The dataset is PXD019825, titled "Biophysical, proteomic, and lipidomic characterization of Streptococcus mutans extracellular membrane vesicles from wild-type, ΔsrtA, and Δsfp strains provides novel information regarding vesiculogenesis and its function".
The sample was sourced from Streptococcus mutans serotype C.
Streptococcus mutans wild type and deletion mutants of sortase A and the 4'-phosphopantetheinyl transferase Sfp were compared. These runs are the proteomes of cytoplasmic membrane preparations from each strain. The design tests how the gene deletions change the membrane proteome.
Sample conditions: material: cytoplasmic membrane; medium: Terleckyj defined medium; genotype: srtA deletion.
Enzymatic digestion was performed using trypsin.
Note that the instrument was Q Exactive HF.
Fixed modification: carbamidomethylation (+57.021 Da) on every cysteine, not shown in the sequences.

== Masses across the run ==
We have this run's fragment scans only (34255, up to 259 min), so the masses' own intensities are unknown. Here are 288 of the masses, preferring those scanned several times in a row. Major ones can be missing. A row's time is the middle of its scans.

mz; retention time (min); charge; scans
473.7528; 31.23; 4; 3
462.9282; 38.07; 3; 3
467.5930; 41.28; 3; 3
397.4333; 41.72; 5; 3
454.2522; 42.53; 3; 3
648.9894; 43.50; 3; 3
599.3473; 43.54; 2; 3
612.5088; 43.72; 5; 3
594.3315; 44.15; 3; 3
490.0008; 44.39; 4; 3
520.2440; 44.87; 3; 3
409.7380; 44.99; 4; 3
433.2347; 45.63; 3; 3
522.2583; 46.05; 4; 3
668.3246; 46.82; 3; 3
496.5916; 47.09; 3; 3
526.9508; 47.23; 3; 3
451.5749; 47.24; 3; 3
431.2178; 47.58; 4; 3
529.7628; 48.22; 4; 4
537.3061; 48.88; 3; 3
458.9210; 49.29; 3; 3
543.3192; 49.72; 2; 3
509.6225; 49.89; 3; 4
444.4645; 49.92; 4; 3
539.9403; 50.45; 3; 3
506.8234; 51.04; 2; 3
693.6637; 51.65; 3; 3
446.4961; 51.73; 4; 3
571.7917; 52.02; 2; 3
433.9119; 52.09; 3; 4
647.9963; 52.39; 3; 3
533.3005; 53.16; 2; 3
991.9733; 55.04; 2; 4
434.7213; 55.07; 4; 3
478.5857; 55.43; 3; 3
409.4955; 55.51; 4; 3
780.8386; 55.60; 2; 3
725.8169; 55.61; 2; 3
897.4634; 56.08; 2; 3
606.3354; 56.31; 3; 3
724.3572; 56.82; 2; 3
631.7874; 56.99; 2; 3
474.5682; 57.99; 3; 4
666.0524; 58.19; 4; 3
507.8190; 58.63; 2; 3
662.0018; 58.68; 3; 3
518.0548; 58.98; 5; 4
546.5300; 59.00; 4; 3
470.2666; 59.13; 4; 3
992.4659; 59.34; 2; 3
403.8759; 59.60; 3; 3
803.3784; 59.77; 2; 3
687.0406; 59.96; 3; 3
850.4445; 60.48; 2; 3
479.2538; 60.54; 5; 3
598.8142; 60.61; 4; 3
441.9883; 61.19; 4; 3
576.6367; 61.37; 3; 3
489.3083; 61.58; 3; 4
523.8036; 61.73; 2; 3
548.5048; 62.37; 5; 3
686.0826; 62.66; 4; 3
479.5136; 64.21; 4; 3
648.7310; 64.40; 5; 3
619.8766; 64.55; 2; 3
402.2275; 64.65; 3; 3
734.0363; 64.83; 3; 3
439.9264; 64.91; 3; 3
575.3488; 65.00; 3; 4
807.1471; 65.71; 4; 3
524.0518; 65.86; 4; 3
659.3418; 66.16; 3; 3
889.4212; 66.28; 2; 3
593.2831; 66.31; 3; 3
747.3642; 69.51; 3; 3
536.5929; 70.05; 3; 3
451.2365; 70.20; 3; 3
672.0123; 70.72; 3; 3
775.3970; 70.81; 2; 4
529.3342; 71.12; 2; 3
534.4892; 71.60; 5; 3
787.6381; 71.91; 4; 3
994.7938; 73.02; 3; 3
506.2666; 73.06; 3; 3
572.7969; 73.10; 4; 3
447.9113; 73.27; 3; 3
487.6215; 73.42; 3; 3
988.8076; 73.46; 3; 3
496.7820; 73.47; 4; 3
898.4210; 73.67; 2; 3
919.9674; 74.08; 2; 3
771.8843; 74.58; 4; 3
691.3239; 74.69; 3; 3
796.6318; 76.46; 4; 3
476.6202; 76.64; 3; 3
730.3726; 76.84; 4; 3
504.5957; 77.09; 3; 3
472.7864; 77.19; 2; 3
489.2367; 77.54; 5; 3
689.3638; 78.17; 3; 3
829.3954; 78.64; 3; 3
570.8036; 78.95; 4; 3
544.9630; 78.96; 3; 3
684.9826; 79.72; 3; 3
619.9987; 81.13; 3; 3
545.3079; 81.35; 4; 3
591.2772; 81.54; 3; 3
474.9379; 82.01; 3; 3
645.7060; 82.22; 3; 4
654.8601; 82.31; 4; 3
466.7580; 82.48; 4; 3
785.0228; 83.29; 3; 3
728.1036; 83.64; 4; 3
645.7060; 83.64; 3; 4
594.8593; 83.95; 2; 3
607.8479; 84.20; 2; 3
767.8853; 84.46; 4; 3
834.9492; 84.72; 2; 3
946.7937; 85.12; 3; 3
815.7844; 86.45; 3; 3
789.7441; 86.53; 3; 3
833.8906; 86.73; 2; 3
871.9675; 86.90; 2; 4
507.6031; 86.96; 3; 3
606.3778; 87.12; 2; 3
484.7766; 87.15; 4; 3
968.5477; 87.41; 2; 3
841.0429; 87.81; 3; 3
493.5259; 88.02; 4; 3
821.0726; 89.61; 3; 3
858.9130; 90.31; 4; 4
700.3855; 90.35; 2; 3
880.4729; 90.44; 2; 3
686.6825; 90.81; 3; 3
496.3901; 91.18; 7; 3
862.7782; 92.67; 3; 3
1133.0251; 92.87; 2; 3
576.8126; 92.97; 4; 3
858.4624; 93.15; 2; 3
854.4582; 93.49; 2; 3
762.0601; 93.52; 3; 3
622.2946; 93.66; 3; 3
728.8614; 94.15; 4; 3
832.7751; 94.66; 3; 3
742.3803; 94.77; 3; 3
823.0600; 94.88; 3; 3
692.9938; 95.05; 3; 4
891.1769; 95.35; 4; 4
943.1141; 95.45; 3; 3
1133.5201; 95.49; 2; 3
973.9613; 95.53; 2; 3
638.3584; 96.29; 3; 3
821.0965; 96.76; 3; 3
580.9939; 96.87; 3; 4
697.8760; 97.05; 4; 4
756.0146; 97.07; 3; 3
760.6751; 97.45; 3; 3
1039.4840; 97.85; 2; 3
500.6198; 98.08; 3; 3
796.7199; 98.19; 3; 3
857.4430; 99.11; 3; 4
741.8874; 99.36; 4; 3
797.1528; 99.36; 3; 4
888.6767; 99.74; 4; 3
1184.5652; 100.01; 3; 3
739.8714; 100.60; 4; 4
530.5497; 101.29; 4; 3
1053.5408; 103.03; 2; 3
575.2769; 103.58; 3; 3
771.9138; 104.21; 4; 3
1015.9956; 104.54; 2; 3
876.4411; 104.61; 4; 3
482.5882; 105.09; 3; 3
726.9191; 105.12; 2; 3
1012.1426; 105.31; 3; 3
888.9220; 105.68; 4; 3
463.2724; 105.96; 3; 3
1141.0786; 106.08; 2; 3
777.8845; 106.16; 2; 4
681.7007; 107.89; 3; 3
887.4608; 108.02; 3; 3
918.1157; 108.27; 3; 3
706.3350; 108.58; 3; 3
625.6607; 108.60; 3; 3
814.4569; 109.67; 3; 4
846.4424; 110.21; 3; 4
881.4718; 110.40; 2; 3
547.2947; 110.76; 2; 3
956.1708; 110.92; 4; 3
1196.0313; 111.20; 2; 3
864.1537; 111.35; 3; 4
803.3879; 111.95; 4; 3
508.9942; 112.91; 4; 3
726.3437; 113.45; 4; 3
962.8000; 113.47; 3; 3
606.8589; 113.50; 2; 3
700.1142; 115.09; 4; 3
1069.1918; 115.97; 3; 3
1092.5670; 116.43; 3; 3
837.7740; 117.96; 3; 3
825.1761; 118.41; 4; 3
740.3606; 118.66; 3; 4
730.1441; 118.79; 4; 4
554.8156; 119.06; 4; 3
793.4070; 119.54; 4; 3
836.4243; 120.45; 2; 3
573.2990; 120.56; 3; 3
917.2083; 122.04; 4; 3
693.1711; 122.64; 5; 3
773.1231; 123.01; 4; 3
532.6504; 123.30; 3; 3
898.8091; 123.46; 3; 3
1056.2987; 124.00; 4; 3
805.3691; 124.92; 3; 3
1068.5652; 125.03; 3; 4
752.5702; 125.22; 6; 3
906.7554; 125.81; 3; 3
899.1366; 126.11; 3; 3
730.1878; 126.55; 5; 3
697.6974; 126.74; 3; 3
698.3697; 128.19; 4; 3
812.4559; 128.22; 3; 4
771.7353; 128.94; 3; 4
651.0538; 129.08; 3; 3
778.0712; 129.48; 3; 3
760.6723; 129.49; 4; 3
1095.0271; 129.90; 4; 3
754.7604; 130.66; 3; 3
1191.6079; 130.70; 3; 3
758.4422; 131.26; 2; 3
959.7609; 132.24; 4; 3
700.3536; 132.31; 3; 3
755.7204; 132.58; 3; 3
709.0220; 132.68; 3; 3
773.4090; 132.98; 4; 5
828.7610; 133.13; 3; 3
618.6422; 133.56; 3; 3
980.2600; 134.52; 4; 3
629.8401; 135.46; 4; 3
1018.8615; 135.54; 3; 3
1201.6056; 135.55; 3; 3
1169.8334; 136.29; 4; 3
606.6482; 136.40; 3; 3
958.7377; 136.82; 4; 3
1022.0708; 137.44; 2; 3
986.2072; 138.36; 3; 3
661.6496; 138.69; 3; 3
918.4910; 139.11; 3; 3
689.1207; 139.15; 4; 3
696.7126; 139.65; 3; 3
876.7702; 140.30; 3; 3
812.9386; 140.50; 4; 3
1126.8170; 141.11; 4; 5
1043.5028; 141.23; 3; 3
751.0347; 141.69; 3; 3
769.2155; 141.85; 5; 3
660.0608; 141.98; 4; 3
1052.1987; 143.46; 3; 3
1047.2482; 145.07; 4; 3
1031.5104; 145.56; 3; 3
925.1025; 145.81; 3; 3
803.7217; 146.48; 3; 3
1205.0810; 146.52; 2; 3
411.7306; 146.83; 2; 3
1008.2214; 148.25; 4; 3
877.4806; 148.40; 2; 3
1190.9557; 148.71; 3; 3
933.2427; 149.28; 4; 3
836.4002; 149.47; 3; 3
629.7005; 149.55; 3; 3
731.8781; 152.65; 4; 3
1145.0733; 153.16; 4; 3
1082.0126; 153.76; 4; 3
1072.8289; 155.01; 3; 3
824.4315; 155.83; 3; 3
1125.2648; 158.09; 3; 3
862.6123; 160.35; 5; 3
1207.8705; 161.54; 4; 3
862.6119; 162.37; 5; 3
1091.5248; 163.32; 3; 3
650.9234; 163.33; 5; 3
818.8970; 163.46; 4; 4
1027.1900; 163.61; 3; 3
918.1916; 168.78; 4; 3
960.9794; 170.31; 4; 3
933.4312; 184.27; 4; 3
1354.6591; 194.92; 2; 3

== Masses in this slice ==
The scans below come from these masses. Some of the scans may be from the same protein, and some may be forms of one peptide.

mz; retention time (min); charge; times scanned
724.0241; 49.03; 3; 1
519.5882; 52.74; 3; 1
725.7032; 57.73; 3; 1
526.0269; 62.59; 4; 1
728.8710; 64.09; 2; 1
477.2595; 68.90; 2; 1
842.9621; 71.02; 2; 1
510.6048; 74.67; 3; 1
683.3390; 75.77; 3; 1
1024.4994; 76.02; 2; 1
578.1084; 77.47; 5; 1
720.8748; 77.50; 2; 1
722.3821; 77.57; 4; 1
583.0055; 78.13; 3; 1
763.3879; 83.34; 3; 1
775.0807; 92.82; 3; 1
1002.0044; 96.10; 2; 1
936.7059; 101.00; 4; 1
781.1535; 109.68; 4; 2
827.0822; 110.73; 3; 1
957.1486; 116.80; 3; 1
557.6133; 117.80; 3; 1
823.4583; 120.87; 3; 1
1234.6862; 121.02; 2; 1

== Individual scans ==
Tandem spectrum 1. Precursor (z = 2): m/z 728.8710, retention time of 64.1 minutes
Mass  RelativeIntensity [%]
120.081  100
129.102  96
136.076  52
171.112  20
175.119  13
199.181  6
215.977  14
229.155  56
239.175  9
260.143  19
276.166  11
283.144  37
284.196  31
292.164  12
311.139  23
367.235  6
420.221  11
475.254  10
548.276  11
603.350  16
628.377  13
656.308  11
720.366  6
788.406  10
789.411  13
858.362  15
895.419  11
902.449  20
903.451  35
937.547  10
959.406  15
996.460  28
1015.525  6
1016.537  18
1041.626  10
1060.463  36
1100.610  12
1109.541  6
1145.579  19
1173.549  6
Sequence: IGLITTSDSFM(ox)AGK
Assignment confidence: 90%
Alternative assignments: -
Protein: adenosylhomocysteine nucleosidase (IGS65_000600, A0AAX1K3F0)
Fragment ions: {"Imm-F": 120.08, "y1-H2O": 129.10, "b2": 171.11, "b3": 284.20, "y6": 656.31, "precursor-NH3²⁺": 720.37, "y8": 858.36, "y9-CH4SO": 895.42, "y9": 959.41, "y10-CH4SO": 996.46, "y10": 1060.46, "y11-CH4SO": 1109.54, "y11": 1173.55}

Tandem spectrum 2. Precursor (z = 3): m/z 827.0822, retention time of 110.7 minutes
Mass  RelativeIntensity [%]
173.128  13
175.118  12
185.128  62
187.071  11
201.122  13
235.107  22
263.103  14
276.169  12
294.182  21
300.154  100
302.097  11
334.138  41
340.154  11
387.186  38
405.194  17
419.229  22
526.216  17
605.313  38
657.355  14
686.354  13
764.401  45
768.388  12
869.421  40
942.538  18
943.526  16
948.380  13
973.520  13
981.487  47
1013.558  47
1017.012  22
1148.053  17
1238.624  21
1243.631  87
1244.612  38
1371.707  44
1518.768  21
Sequence: LADFAGASDIFKGGFITYSIEEK
Assignment confidence: 99%
Alternative assignments: -
Protein: Putative competence-damage inducible protein (cinA, Q8DRX2)
Fragment ions: {"int(SI-CO)": 173.13, "b2": 185.13, "int(AD)": 187.07, "int(SI)": 201.12, "int(DF-CO)": 235.11, "int(DF)": 263.10, "int(FK)": 276.17, "b3": 300.15, "int(ADF)": 334.14, "y3-H2O": 387.19, "y3": 405.19, "int(GFIT)": 419.23, "y5": 605.31, "y12²⁺": 686.35, "y6": 768.39, "y7": 869.42, "b19²⁺": 981.49, "y19²⁺": 1017.01, "y21²⁺": 1148.05, "y11": 1243.63, "y12": 1371.71, "y13": 1518.77}

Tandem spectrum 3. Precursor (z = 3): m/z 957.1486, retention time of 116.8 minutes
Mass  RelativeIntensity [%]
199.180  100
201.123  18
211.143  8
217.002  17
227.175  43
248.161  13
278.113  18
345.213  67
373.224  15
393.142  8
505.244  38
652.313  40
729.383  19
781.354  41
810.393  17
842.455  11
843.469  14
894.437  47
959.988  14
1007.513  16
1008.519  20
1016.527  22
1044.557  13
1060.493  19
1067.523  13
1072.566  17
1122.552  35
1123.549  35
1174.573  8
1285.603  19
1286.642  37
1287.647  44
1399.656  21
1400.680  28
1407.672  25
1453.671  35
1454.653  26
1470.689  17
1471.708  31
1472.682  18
Sequence: IISEDPFKINEIANYDIIEFCPTK
Assignment confidence: 99%
Alternative assignments: -
Protein: YCII-related domain-containing protein (IGS65_007410, A0AAX1K2D1)
Fragment ions: {"a2": 199.18, "int(IS)": 201.12, "b2": 227.18, "y2": 248.16, "int(NY)": 278.11, "y3": 345.21, "int(PFK)": 373.22, "int(NYD)": 393.14, "y4": 505.24, "y5": 652.31, "y6": 781.35, "y7": 894.44, "y8": 1007.51, "y8 13C": 1008.52, "y9": 1122.55, "y9 13C": 1123.55, "b20-NH3²⁺": 1174.57, "y10": 1285.60, "y11": 1399.66, "y12-NH3": 1453.67, "y12": 1470.69}

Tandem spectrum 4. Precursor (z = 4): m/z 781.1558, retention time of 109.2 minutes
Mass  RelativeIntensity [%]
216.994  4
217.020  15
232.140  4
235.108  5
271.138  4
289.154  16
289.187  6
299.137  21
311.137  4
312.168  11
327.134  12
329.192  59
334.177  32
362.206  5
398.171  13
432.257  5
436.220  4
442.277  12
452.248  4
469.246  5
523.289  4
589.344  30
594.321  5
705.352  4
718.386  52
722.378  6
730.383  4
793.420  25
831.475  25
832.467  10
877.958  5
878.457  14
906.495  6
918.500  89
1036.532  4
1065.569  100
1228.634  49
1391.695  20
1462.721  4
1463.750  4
Sequence: TIFVKEHFPEVQAVEMEGAAIAQAAYAAK isolated at M+2
Assignment confidence: 90%
Alternative assignments: -
Protein: adenosylhomocysteine nucleosidase (IGS65_000600, A0AAX1K3F0)
Fragment ions: {"y6-NH3²⁺": 289.15, "y3": 289.19, "b3": 362.21, "y4": 452.25, "y5": 523.29, "y6": 594.32, "y7-NH3": 705.35, "y7": 722.38, "y8": 793.42, "b15²⁺": 877.96, "b15²⁺ 13C": 878.46, "y9": 906.50, "b18²⁺": 1036.53, "b10": 1228.63}

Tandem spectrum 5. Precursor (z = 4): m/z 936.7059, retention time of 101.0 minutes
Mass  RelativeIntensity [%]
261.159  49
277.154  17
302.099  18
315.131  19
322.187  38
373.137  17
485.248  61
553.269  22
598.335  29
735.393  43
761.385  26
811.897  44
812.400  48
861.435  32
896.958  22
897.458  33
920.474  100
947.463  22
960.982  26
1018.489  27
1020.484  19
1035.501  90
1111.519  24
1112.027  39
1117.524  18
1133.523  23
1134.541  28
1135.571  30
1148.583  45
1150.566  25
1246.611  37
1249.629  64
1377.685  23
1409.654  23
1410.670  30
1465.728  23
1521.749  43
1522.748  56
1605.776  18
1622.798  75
Sequence: no reliable match

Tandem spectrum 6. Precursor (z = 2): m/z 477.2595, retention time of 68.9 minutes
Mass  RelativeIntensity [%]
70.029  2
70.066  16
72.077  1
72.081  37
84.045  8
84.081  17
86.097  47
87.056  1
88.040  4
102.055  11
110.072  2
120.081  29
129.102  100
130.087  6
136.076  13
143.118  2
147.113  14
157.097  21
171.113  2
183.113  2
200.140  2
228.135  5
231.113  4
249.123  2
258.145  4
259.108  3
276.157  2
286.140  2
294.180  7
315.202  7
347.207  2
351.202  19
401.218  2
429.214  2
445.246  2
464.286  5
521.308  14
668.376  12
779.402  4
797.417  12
Sequence: GVEFGLGFK
Assignment confidence: 99%
Alternative assignments: -
Protein: Chorismate synthase (aroC, Q8DUW1)
Fragment ions: {"Imm-V": 72.08, "Imm-E-H2O": 84.05, "Imm-K-NH3": 84.08, "Imm-L/I": 86.10, "Imm-E": 102.06, "Imm-F": 120.08, "a2": 129.10, "y1-NH3": 130.09, "int(GL-CO)": 143.12, "y1": 147.11, "b2": 157.10, "int(GL)": 171.11, "int(GLG)": 228.14, "a3": 258.15, "b3": 286.14, "y2": 294.18, "y3": 351.20, "y4": 464.29, "y5": 521.31, "y6": 668.38, "y7-H2O": 779.40, "y7": 797.42}

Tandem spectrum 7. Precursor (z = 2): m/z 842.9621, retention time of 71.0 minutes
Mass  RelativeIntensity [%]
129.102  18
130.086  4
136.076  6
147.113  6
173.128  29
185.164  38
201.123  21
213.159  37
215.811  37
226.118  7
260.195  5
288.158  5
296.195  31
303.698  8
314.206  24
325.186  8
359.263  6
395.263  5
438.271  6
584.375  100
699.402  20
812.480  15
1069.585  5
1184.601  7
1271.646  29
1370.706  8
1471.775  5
Sequence: no reliable match

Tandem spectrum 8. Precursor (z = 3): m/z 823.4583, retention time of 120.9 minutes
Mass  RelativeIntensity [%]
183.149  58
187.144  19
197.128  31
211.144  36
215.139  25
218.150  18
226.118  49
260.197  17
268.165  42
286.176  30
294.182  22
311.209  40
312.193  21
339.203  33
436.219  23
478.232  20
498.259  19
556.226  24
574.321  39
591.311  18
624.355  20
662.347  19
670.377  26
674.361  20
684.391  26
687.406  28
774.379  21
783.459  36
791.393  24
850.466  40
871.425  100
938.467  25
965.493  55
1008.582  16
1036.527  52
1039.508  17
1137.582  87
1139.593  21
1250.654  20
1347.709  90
Sequence: LTAIVEGVPAGLPLTADYINAELK
Assignment confidence: 99%
Alternative assignments: -
Protein: a variant or close relative of Chorismate synthase (aroC, Q8DUW1)
Fragment ions: {"int(LP-CO)": 183.15, "a2": 187.14, "b2-H2O": 197.13, "int(LP)": 211.14, "b2": 215.14, "int(PAG)": 226.12, "y2": 260.20, "b3-H2O": 268.17, "b3": 286.18, "int(PLT-H2O)": 294.18, "int(PLT)": 312.19, "int(PAGL)": 339.20, "int(PLTAD)": 498.26, "y5": 574.32, "y6-NH3": 670.38, "y12²⁺": 674.36, "b7": 684.39, "y6": 687.41, "b8": 783.46, "y7": 850.47, "y8": 965.49, "b11": 1008.58, "y9": 1036.53, "y10": 1137.58, "y11": 1250.65, "y12": 1347.71}
Probable second peptide in the scan: GIKEGAANSILIKVNQIGTLTETFEAIEMAK/4 at m/z 823.20, with y2 218.15, y4 478.23, y7 791.39, y8 938.47, y9 1039.51

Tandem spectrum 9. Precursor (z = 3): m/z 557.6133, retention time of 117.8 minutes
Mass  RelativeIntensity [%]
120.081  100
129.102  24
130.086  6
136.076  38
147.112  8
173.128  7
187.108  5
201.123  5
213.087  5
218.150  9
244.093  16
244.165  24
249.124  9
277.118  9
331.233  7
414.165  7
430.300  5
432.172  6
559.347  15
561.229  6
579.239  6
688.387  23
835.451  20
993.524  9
Sequence: SDQTFVSAFEEVLAK
Assignment confidence: 99%
Alternative assignments: -
Protein: adenosylhomocysteine nucleosidase (IGS65_000600, A0AAX1K3F0)
Fragment ions: {"Imm-F": 120.08, "y1-H2O": 129.10, "y1-NH3": 130.09, "y1": 147.11, "int(VS)": 187.11, "y2-NH3": 201.12, "y2": 218.15, "int(DQ)": 244.09, "int(TF)": 249.12, "int(FE)": 277.12, "y3": 331.23, "b4-H2O": 414.17, "y4": 430.30, "b4": 432.17, "y5": 559.35, "b5-H2O": 561.23, "b5": 579.24, "y6": 688.39, "y7": 835.45, "y9": 993.52}

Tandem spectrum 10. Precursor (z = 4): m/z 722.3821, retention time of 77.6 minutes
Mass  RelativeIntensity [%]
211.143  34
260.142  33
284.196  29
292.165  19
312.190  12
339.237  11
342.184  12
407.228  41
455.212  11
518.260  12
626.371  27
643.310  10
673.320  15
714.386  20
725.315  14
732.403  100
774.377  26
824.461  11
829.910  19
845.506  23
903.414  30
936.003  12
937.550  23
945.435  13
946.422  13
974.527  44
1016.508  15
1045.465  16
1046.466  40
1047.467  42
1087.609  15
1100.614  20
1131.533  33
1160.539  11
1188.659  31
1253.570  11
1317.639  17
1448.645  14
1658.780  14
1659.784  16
Sequence: GVMKPIPTLYKPLMSVDIETHEPYK
Assignment confidence: 99%
Alternative assignments: -
Protein: Chorismate synthase (aroC, Q8DUW1)
Fragment ions: {"a3": 260.14, "y2-H2O": 292.17, "int(IPT)": 312.19, "int(KPI)": 339.24, "int(PLM)": 342.18, "y3": 407.23, "y4-H2O": 518.26, "b6": 626.37, "int(PLMSVD)": 643.31, "y5": 673.32, "y6": 774.38, "b8": 824.46, "y14²⁺": 829.91, "y7": 903.41, "b17²⁺": 936.00, "b9": 937.55, "y8": 1016.51, "b10": 1100.61, "y9": 1131.53, "y11": 1317.64, "y12": 1448.65, "y14": 1658.78, "y14 13C": 1659.78}

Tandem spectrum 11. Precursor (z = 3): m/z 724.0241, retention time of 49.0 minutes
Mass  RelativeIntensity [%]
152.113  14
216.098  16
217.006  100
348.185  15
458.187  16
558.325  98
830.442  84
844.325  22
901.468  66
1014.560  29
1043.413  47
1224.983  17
Sequence: TPNNECQAQIIAGSQPLSNK
Assignment confidence: 90%
Alternative assignments: -
Protein: Putative competence-damage inducible protein (cinA, Q8DRX2)
Fragment ions: {"int(SQ)": 216.10, "y3": 348.19, "y5": 558.33, "y8": 830.44, "b7": 844.33, "y9": 901.47, "y10": 1014.56, "b9": 1043.41}

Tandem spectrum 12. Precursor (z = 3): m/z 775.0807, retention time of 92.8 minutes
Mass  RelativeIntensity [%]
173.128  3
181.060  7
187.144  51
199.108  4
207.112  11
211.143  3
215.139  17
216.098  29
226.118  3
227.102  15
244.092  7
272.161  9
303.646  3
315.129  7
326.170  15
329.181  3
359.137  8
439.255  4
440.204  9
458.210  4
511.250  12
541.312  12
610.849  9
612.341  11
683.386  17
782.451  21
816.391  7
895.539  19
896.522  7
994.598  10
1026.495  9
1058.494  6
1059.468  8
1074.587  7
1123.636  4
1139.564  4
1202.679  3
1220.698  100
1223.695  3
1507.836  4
Sequence: unidentified

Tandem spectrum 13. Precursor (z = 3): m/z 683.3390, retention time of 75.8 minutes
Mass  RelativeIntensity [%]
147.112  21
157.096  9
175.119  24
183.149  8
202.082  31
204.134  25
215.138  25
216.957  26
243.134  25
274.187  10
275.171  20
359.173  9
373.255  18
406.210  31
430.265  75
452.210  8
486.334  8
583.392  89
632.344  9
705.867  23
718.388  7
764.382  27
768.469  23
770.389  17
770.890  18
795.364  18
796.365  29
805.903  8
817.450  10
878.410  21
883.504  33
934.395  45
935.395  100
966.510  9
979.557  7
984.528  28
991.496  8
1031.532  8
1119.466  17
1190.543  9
Sequence: SNNLGGFEGGMTN(deam)GQPIVVR
Assignment confidence: 85%
Alternative assignments: -
Protein: Chorismate synthase (aroC, Q8DUW1)
Fragment ions: {"y1": 175.12, "b2": 202.08, "y2": 274.19, "y3": 373.26, "y4": 486.33, "y5": 583.39, "y7": 768.47, "y8": 883.50}

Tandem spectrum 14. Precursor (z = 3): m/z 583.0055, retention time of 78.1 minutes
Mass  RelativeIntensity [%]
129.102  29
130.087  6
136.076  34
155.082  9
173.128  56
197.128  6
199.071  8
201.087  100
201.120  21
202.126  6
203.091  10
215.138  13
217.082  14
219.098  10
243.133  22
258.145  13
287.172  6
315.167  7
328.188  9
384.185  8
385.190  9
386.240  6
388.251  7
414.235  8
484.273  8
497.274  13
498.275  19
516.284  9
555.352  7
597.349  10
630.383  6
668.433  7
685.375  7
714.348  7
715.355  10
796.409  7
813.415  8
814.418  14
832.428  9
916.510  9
Sequence: VKLDVIYGTQELLQK
Assignment confidence: 90%
Alternative assignments: -
Protein: HPr kinase/phosphorylase (hprK, Q9ZA56)
Fragment ions: {"y1-H2O": 129.10, "y1-NH3": 130.09, "Imm-Y": 136.08, "y2-NH3": 258.15, "y3": 388.25, "b5": 555.35, "y5": 630.38, "b6": 668.43, "y8": 916.51}

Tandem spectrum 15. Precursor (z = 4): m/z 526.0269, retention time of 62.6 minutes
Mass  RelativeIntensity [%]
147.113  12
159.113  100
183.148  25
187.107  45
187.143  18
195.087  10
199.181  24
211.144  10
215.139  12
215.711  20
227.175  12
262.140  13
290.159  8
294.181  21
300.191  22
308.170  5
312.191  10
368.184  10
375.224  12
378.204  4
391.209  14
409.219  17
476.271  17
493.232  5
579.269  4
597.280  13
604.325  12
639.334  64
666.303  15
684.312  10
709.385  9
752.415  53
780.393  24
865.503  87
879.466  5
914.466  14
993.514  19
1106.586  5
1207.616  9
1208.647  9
Sequence: HGLTMGSPITLNVTNRDFK
Assignment confidence: 99%
Alternative assignments: -
Protein: Chorismate synthase (aroC, Q8DUW1)
Fragment ions: {"y1": 147.11, "b2": 195.09, "b3-H2O": 290.16, "y2": 294.18, "b3": 308.17, "int(PIT)": 312.19, "b4-H2O": 391.21, "b4": 409.22, "b6-H2O": 579.27, "b6": 597.28, "y10²⁺": 604.33, "b7-H2O": 666.30, "b7": 684.31, "y12²⁺": 709.39, "y6": 780.39, "y7": 879.47, "y8": 993.51, "y9": 1106.59}

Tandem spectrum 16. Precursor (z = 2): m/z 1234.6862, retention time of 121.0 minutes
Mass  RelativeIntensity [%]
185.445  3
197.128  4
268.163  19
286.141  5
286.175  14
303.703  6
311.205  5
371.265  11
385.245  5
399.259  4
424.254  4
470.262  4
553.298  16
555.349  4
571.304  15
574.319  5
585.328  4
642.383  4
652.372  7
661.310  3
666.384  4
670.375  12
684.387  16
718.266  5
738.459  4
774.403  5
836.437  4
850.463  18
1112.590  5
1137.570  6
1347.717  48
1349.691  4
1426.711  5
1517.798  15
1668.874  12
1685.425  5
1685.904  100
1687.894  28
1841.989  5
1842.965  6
The same neutral mass as scan 8, at another charge and at about the same time. The peaks in common include that scan's b3, b7, y5, y7, y10 and y12.
Sequence: LTAIVEGVPAGLPLTADYINAELK
Assignment confidence: 90%
Alternative assignments: -
Protein: a variant or close relative of Chorismate synthase (aroC, Q8DUW1)
Fragment ions: {"b2-H2O": 197.13, "b3-H2O": 268.16, "int(VEG)": 286.14, "b3": 286.18, "a4": 371.27, "int(TAIV)": 385.25, "b4": 399.26, "y5": 574.32, "b7-H2O": 666.38, "y6-NH3": 670.38, "b7": 684.39, "y7": 850.46, "y10": 1137.57, "y12": 1347.72, "y14": 1517.80, "y16-NH3": 1668.87, "y16": 1685.90, "y18": 1841.99}

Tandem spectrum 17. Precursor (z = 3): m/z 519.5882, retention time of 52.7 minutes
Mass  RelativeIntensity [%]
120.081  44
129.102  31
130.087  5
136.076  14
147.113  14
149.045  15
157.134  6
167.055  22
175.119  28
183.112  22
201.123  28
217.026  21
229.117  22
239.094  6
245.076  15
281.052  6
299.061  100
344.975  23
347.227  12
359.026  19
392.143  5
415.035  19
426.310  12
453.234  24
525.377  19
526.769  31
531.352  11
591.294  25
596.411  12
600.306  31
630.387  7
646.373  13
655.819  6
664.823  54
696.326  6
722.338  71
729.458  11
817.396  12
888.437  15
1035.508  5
Sequence: LDEFFASRPTSMR
Assignment confidence: 99%
Alternative assignments: -
Protein: Putative competence-damage inducible protein (cinA, Q8DRX2)
Fragment ions: {"Imm-F": 120.08, "y1": 175.12, "a2": 201.12, "b2": 229.12, "int(DE)": 245.08, "int(DEF)": 392.14, "y8²⁺": 453.23, "y9²⁺": 526.77, "y5": 591.29, "y10²⁺": 600.31, "y11-H2O²⁺": 655.82, "y11²⁺": 664.82, "y12²⁺": 722.34, "y7-NH3": 817.40, "y8-NH3": 888.44, "y9-NH3": 1035.51}
Probable second peptide in the scan: KALIVAANQDALSLK/3 at m/z 518.98, with y1 147.11, y3 347.23, b4 426.31, b5 525.38, y5 531.35, b6 596.41, y6 646.37

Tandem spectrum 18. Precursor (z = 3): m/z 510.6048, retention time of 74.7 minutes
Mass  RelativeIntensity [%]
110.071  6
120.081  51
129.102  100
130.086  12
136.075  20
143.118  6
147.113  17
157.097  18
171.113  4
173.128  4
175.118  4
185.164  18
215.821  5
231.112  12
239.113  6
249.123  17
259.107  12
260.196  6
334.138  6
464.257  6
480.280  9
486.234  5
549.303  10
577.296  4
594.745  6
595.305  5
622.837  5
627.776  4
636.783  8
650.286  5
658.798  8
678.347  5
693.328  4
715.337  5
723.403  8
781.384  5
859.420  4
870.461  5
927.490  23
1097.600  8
Compared with scan 6, the neutral mass is about 576.29 Da heavier. Shared peaks include scan 6's b2 and y1. Shifted by that mass: that scan's y2 to 870.46 (y7 here), y3 to 927.49 (y8 here), y5 to 1097.60 (y10 here).
Sequence: GVEFGLGFKDGYLK
Assignment confidence: 99%
Alternative assignments: -
Protein: Chorismate synthase (aroC, Q8DUW1)
Fragment ions: {"Imm-F": 120.08, "a2": 129.10, "y1-NH3": 130.09, "Imm-Y": 136.08, "int(GL-CO)": 143.12, "y1": 147.11, "b2": 157.10, "int(GL)": 171.11, "y2": 260.20, "int(EFG)": 334.14, "y4": 480.28, "y10²⁺": 549.30, "y5-H2O": 577.30, "y5": 595.31, "y11²⁺": 622.84, "y12-H2O²⁺": 678.35, "y6": 723.40, "y7": 870.46, "y8": 927.49, "y10": 1097.60}

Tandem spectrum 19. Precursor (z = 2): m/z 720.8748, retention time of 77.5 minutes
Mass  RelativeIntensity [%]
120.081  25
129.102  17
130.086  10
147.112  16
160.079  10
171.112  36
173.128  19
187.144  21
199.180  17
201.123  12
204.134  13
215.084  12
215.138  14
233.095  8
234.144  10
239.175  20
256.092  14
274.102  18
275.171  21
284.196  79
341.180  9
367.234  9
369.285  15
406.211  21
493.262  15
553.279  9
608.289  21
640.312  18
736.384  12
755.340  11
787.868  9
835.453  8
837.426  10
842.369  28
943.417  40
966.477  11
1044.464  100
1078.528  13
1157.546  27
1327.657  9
Relative to scan 1, this peptide measures about 15.99 Da lighter. Recurring here: that scan's b2 and b3. Shifted by that mass: scan 1's y6 to 640.31, y8 to 842.37, y9 to 943.42, y10 to 1044.46, y11 to 1157.55.
Sequence: IGLITTSDSFMAGK
Assignment confidence: 99%
Alternative assignments: -
Protein: adenosylhomocysteine nucleosidase (IGS65_000600, A0AAX1K3F0)
Fragment ions: {"Imm-F": 120.08, "y1-H2O": 129.10, "y1-NH3": 130.09, "y1": 147.11, "b2": 171.11, "int(IT-CO)": 187.14, "y2": 204.13, "int(IT)": 215.14, "y3": 275.17, "b3": 284.20, "y4": 406.21, "y5": 553.28, "y6": 640.31, "y7": 755.34, "y8": 842.37, "y9": 943.42, "y10": 1044.46, "y11": 1157.55, "y13": 1327.66}

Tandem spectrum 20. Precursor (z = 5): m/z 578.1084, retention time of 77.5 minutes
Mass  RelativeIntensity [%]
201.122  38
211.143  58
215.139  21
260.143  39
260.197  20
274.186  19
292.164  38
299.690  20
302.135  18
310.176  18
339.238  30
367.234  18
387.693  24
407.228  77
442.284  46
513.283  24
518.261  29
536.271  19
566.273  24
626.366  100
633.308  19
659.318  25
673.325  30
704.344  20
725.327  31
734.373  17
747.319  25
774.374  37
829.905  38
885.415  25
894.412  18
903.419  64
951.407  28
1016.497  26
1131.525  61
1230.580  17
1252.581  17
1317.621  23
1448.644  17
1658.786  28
The same neutral mass as scan 10, at another charge and at about the same time. Shared peaks include scan 10's y6, y7, y8, y9, y11, y12, y14 and y14²⁺.
Sequence: GVMKPIPTLYKPLMSVDIETHEPYK
Assignment confidence: 99%
Alternative assignments: -
Protein: Chorismate synthase (aroC, Q8DUW1)
Fragment ions: {"int(PI)": 211.14, "int(TL)": 215.14, "a3": 260.14, "y2-H2O": 292.16, "int(SVD)": 302.14, "y2": 310.18, "int(KPI)": 339.24, "y6²⁺": 387.69, "y3": 407.23, "b5": 513.28, "y4-H2O": 518.26, "y4": 536.27, "y9²⁺": 566.27, "b6": 626.37, "y11²⁺": 659.32, "y5": 673.33, "y6": 774.37, "y14²⁺": 829.91, "y7-H2O": 885.42, "y7": 903.42, "y8": 1016.50, "y9": 1131.53, "y10": 1230.58, "y11": 1317.62, "y12": 1448.64, "y14": 1658.79}

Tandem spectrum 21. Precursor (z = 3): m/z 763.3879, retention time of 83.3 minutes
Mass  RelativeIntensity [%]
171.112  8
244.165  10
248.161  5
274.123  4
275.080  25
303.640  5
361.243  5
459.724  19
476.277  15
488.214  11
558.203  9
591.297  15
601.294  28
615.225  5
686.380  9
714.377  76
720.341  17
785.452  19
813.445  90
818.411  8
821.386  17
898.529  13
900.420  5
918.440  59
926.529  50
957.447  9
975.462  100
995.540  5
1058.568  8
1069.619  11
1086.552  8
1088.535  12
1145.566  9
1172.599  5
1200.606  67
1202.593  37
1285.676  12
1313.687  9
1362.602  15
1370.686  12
Sequence: ERSDLIVLCGGLGPTEDDLTK
Assignment confidence: 99%
Alternative assignments: -
Protein: Putative competence-damage inducible protein (cinA, Q8DRX2)
Fragment ions: {"int(GL)": 171.11, "y2": 248.16, "int(LC)": 274.12, "int(CGG)": 275.08, "y3": 361.24, "y8²⁺": 459.72, "y4": 476.28, "b4": 488.21, "int(PTEDD)": 558.20, "y5": 591.30, "b5": 601.29, "a6": 686.38, "b6": 714.38, "y6": 720.34, "a7": 785.45, "b7": 813.45, "y7": 821.39, "a8": 898.53, "y8-H2O": 900.42, "y8": 918.44, "b8": 926.53, "y9-H2O": 957.45, "y9": 975.46, "a9": 1058.57, "b9": 1086.55, "y10": 1088.54, "y11": 1145.57, "a11": 1172.60, "b11": 1200.61, "y12": 1202.59, "b12": 1313.69}

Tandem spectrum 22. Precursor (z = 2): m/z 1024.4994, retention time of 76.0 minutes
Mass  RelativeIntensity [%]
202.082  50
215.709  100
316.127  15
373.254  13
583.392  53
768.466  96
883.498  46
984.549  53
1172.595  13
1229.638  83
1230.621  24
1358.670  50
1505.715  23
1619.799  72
The same neutral mass as scan 13, in a different charge state and at about the same time. Shared peaks include that scan's b2, y3, y5, y7 and y8.
Sequence: SNNLGGFEGGMTN(deam)GQPIVVR
Assignment confidence: 99%
Alternative assignments: -
Protein: Chorismate synthase (aroC, Q8DUW1)
Fragment ions: {"b2": 202.08, "b3": 316.13, "y3": 373.25, "y5": 583.39, "y7": 768.47, "y8": 883.50, "y9": 984.55, "y11": 1172.60, "y12": 1229.64, "y13": 1358.67, "y14": 1505.72, "y16": 1619.80}

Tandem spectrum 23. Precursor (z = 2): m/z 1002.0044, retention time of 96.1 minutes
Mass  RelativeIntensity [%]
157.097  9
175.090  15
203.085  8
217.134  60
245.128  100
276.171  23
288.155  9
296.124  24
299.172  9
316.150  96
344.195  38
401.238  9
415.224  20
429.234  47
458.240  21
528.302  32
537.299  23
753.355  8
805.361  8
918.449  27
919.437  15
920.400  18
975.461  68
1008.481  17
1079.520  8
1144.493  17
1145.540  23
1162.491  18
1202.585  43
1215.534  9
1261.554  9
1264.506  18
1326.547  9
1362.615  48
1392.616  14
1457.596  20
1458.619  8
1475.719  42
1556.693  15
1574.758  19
Against scan 21, the neutral mass is about 285.15 Da lighter. Shared peaks include scan 21's y8, y9 and y12. Shifted by that mass: that scan's b5 to 316.15 (b3 here), b6 to 429.23 (b4 here), b7 to 528.30 (b5 here).
Sequence: SDLIVLCGGLGPTEDDLTK
Assignment confidence: 90%
Alternative assignments: -
Protein: Putative competence-damage inducible protein (cinA, Q8DRX2)
Fragment ions: {"a3": 288.16, "b3": 316.15, "a4": 401.24, "b4": 429.23, "b5": 528.30, "y8": 918.45, "y9": 975.46, "y12": 1202.59, "y13": 1362.62, "y14": 1475.72, "y15": 1574.76}

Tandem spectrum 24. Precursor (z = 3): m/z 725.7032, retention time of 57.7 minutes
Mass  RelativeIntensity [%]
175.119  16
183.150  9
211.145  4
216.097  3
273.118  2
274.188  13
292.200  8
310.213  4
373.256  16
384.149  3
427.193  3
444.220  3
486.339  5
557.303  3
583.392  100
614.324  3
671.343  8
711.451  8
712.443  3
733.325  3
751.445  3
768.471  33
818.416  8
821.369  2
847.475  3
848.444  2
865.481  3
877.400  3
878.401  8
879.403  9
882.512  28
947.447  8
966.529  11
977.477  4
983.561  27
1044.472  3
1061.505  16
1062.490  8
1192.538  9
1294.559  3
Compared with scan 13, the neutral mass is about 127.09 Da heavier. Recurring here: that scan's y1, y2, y3, y4, y5 and y7.
Sequence: KSNNLGGFEGGMTNGQPIVVR
Assignment confidence: 99%
Alternative assignments: -
Protein: Chorismate synthase (aroC, Q8DUW1)
Fragment ions: {"y1": 175.12, "int(PI-CO)": 183.15, "int(PI)": 211.15, "int(TN)": 216.10, "int(TNG)": 273.12, "y2": 274.19, "y5²⁺": 292.20, "int(PIV)": 310.21, "y3": 373.26, "b4-NH3": 427.19, "b4": 444.22, "y4": 486.34, "b5": 557.30, "y5": 583.39, "b6": 614.32, "b7": 671.34, "y6": 711.45, "y7-NH3": 751.45, "y7": 768.47, "b8": 818.42, "y8-NH3": 865.48, "y8": 882.51, "b9": 947.45, "y9-NH3": 966.53, "y9": 983.56, "b11-NH3": 1044.47, "b11": 1061.51, "b12": 1192.54}

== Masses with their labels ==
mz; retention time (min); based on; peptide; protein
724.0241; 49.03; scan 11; TPNNECQAQIIAGSQPLSNK; cinA
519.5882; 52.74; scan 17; LDEFFASRPTSMR; cinA
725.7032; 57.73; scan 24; KSNNLGGFEGGMTNGQPIVVR; aroC
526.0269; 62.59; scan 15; HGLTMGSPITLNVTNRDFK; aroC
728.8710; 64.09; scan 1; IGLITTSDSFM(ox)AGK; adenosylhomocysteine nucleosidase (A0AAX1K3F0)
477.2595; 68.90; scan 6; GVEFGLGFK; aroC
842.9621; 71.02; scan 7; no label; -
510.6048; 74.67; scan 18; GVEFGLGFKDGYLK; aroC
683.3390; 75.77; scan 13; SNNLGGFEGGMTN(deam)GQPIVVR; aroC
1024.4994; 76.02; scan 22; SNNLGGFEGGMTN(deam)GQPIVVR; aroC
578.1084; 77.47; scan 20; GVMKPIPTLYKPLMSVDIETHEPYK; aroC
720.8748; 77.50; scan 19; IGLITTSDSFMAGK; adenosylhomocysteine nucleosidase (A0AAX1K3F0)
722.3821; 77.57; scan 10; GVMKPIPTLYKPLMSVDIETHEPYK; aroC
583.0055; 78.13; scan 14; VKLDVIYGTQELLQK; hprK
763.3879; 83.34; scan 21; ERSDLIVLCGGLGPTEDDLTK; cinA
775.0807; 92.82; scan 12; no label; -
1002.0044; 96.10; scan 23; SDLIVLCGGLGPTEDDLTK; cinA
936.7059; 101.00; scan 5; no label; -
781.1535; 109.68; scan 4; TIFVKEHFPEVQAVEMEGAAIAQAAYAAK isolated at M+2; adenosylhomocysteine nucleosidase (A0AAX1K3F0)
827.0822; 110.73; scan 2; LADFAGASDIFKGGFITYSIEEK; cinA
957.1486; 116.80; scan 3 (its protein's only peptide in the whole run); IISEDPFKINEIANYDIIEFCPTK; YCII-related domain-containing protein (A0AAX1K2D1) (rests on one peptide)
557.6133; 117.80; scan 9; SDQTFVSAFEEVLAK; adenosylhomocysteine nucleosidase (A0AAX1K3F0)
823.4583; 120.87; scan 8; LTAIVEGVPAGLPLTADYINAELK; a variant or close relative of aroC
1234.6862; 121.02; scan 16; LTAIVEGVPAGLPLTADYINAELK; a variant or close relative of aroC

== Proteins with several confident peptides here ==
- Scans 1, 4, 9 and 19: 3 peptides of adenosylhomocysteine nucleosidase (IGS65_000600, A0AAX1K3F0). These scans cover residues 121-135, 142-155 and 158-186 of its 230 residues.
- Scans 2, 11, 17, 21 and 23: 5 peptides of Putative competence-damage inducible protein (cinA, Q8DRX2). These scans cover residues 58-78, 99-131 and 290-312 of its 418 residues.
- Scans 6, 8, 10, 13, 15, 16, 18, 20, 22 and 24: 7 peptides of Chorismate synthase (aroC, Q8DUW1) or of its close relatives.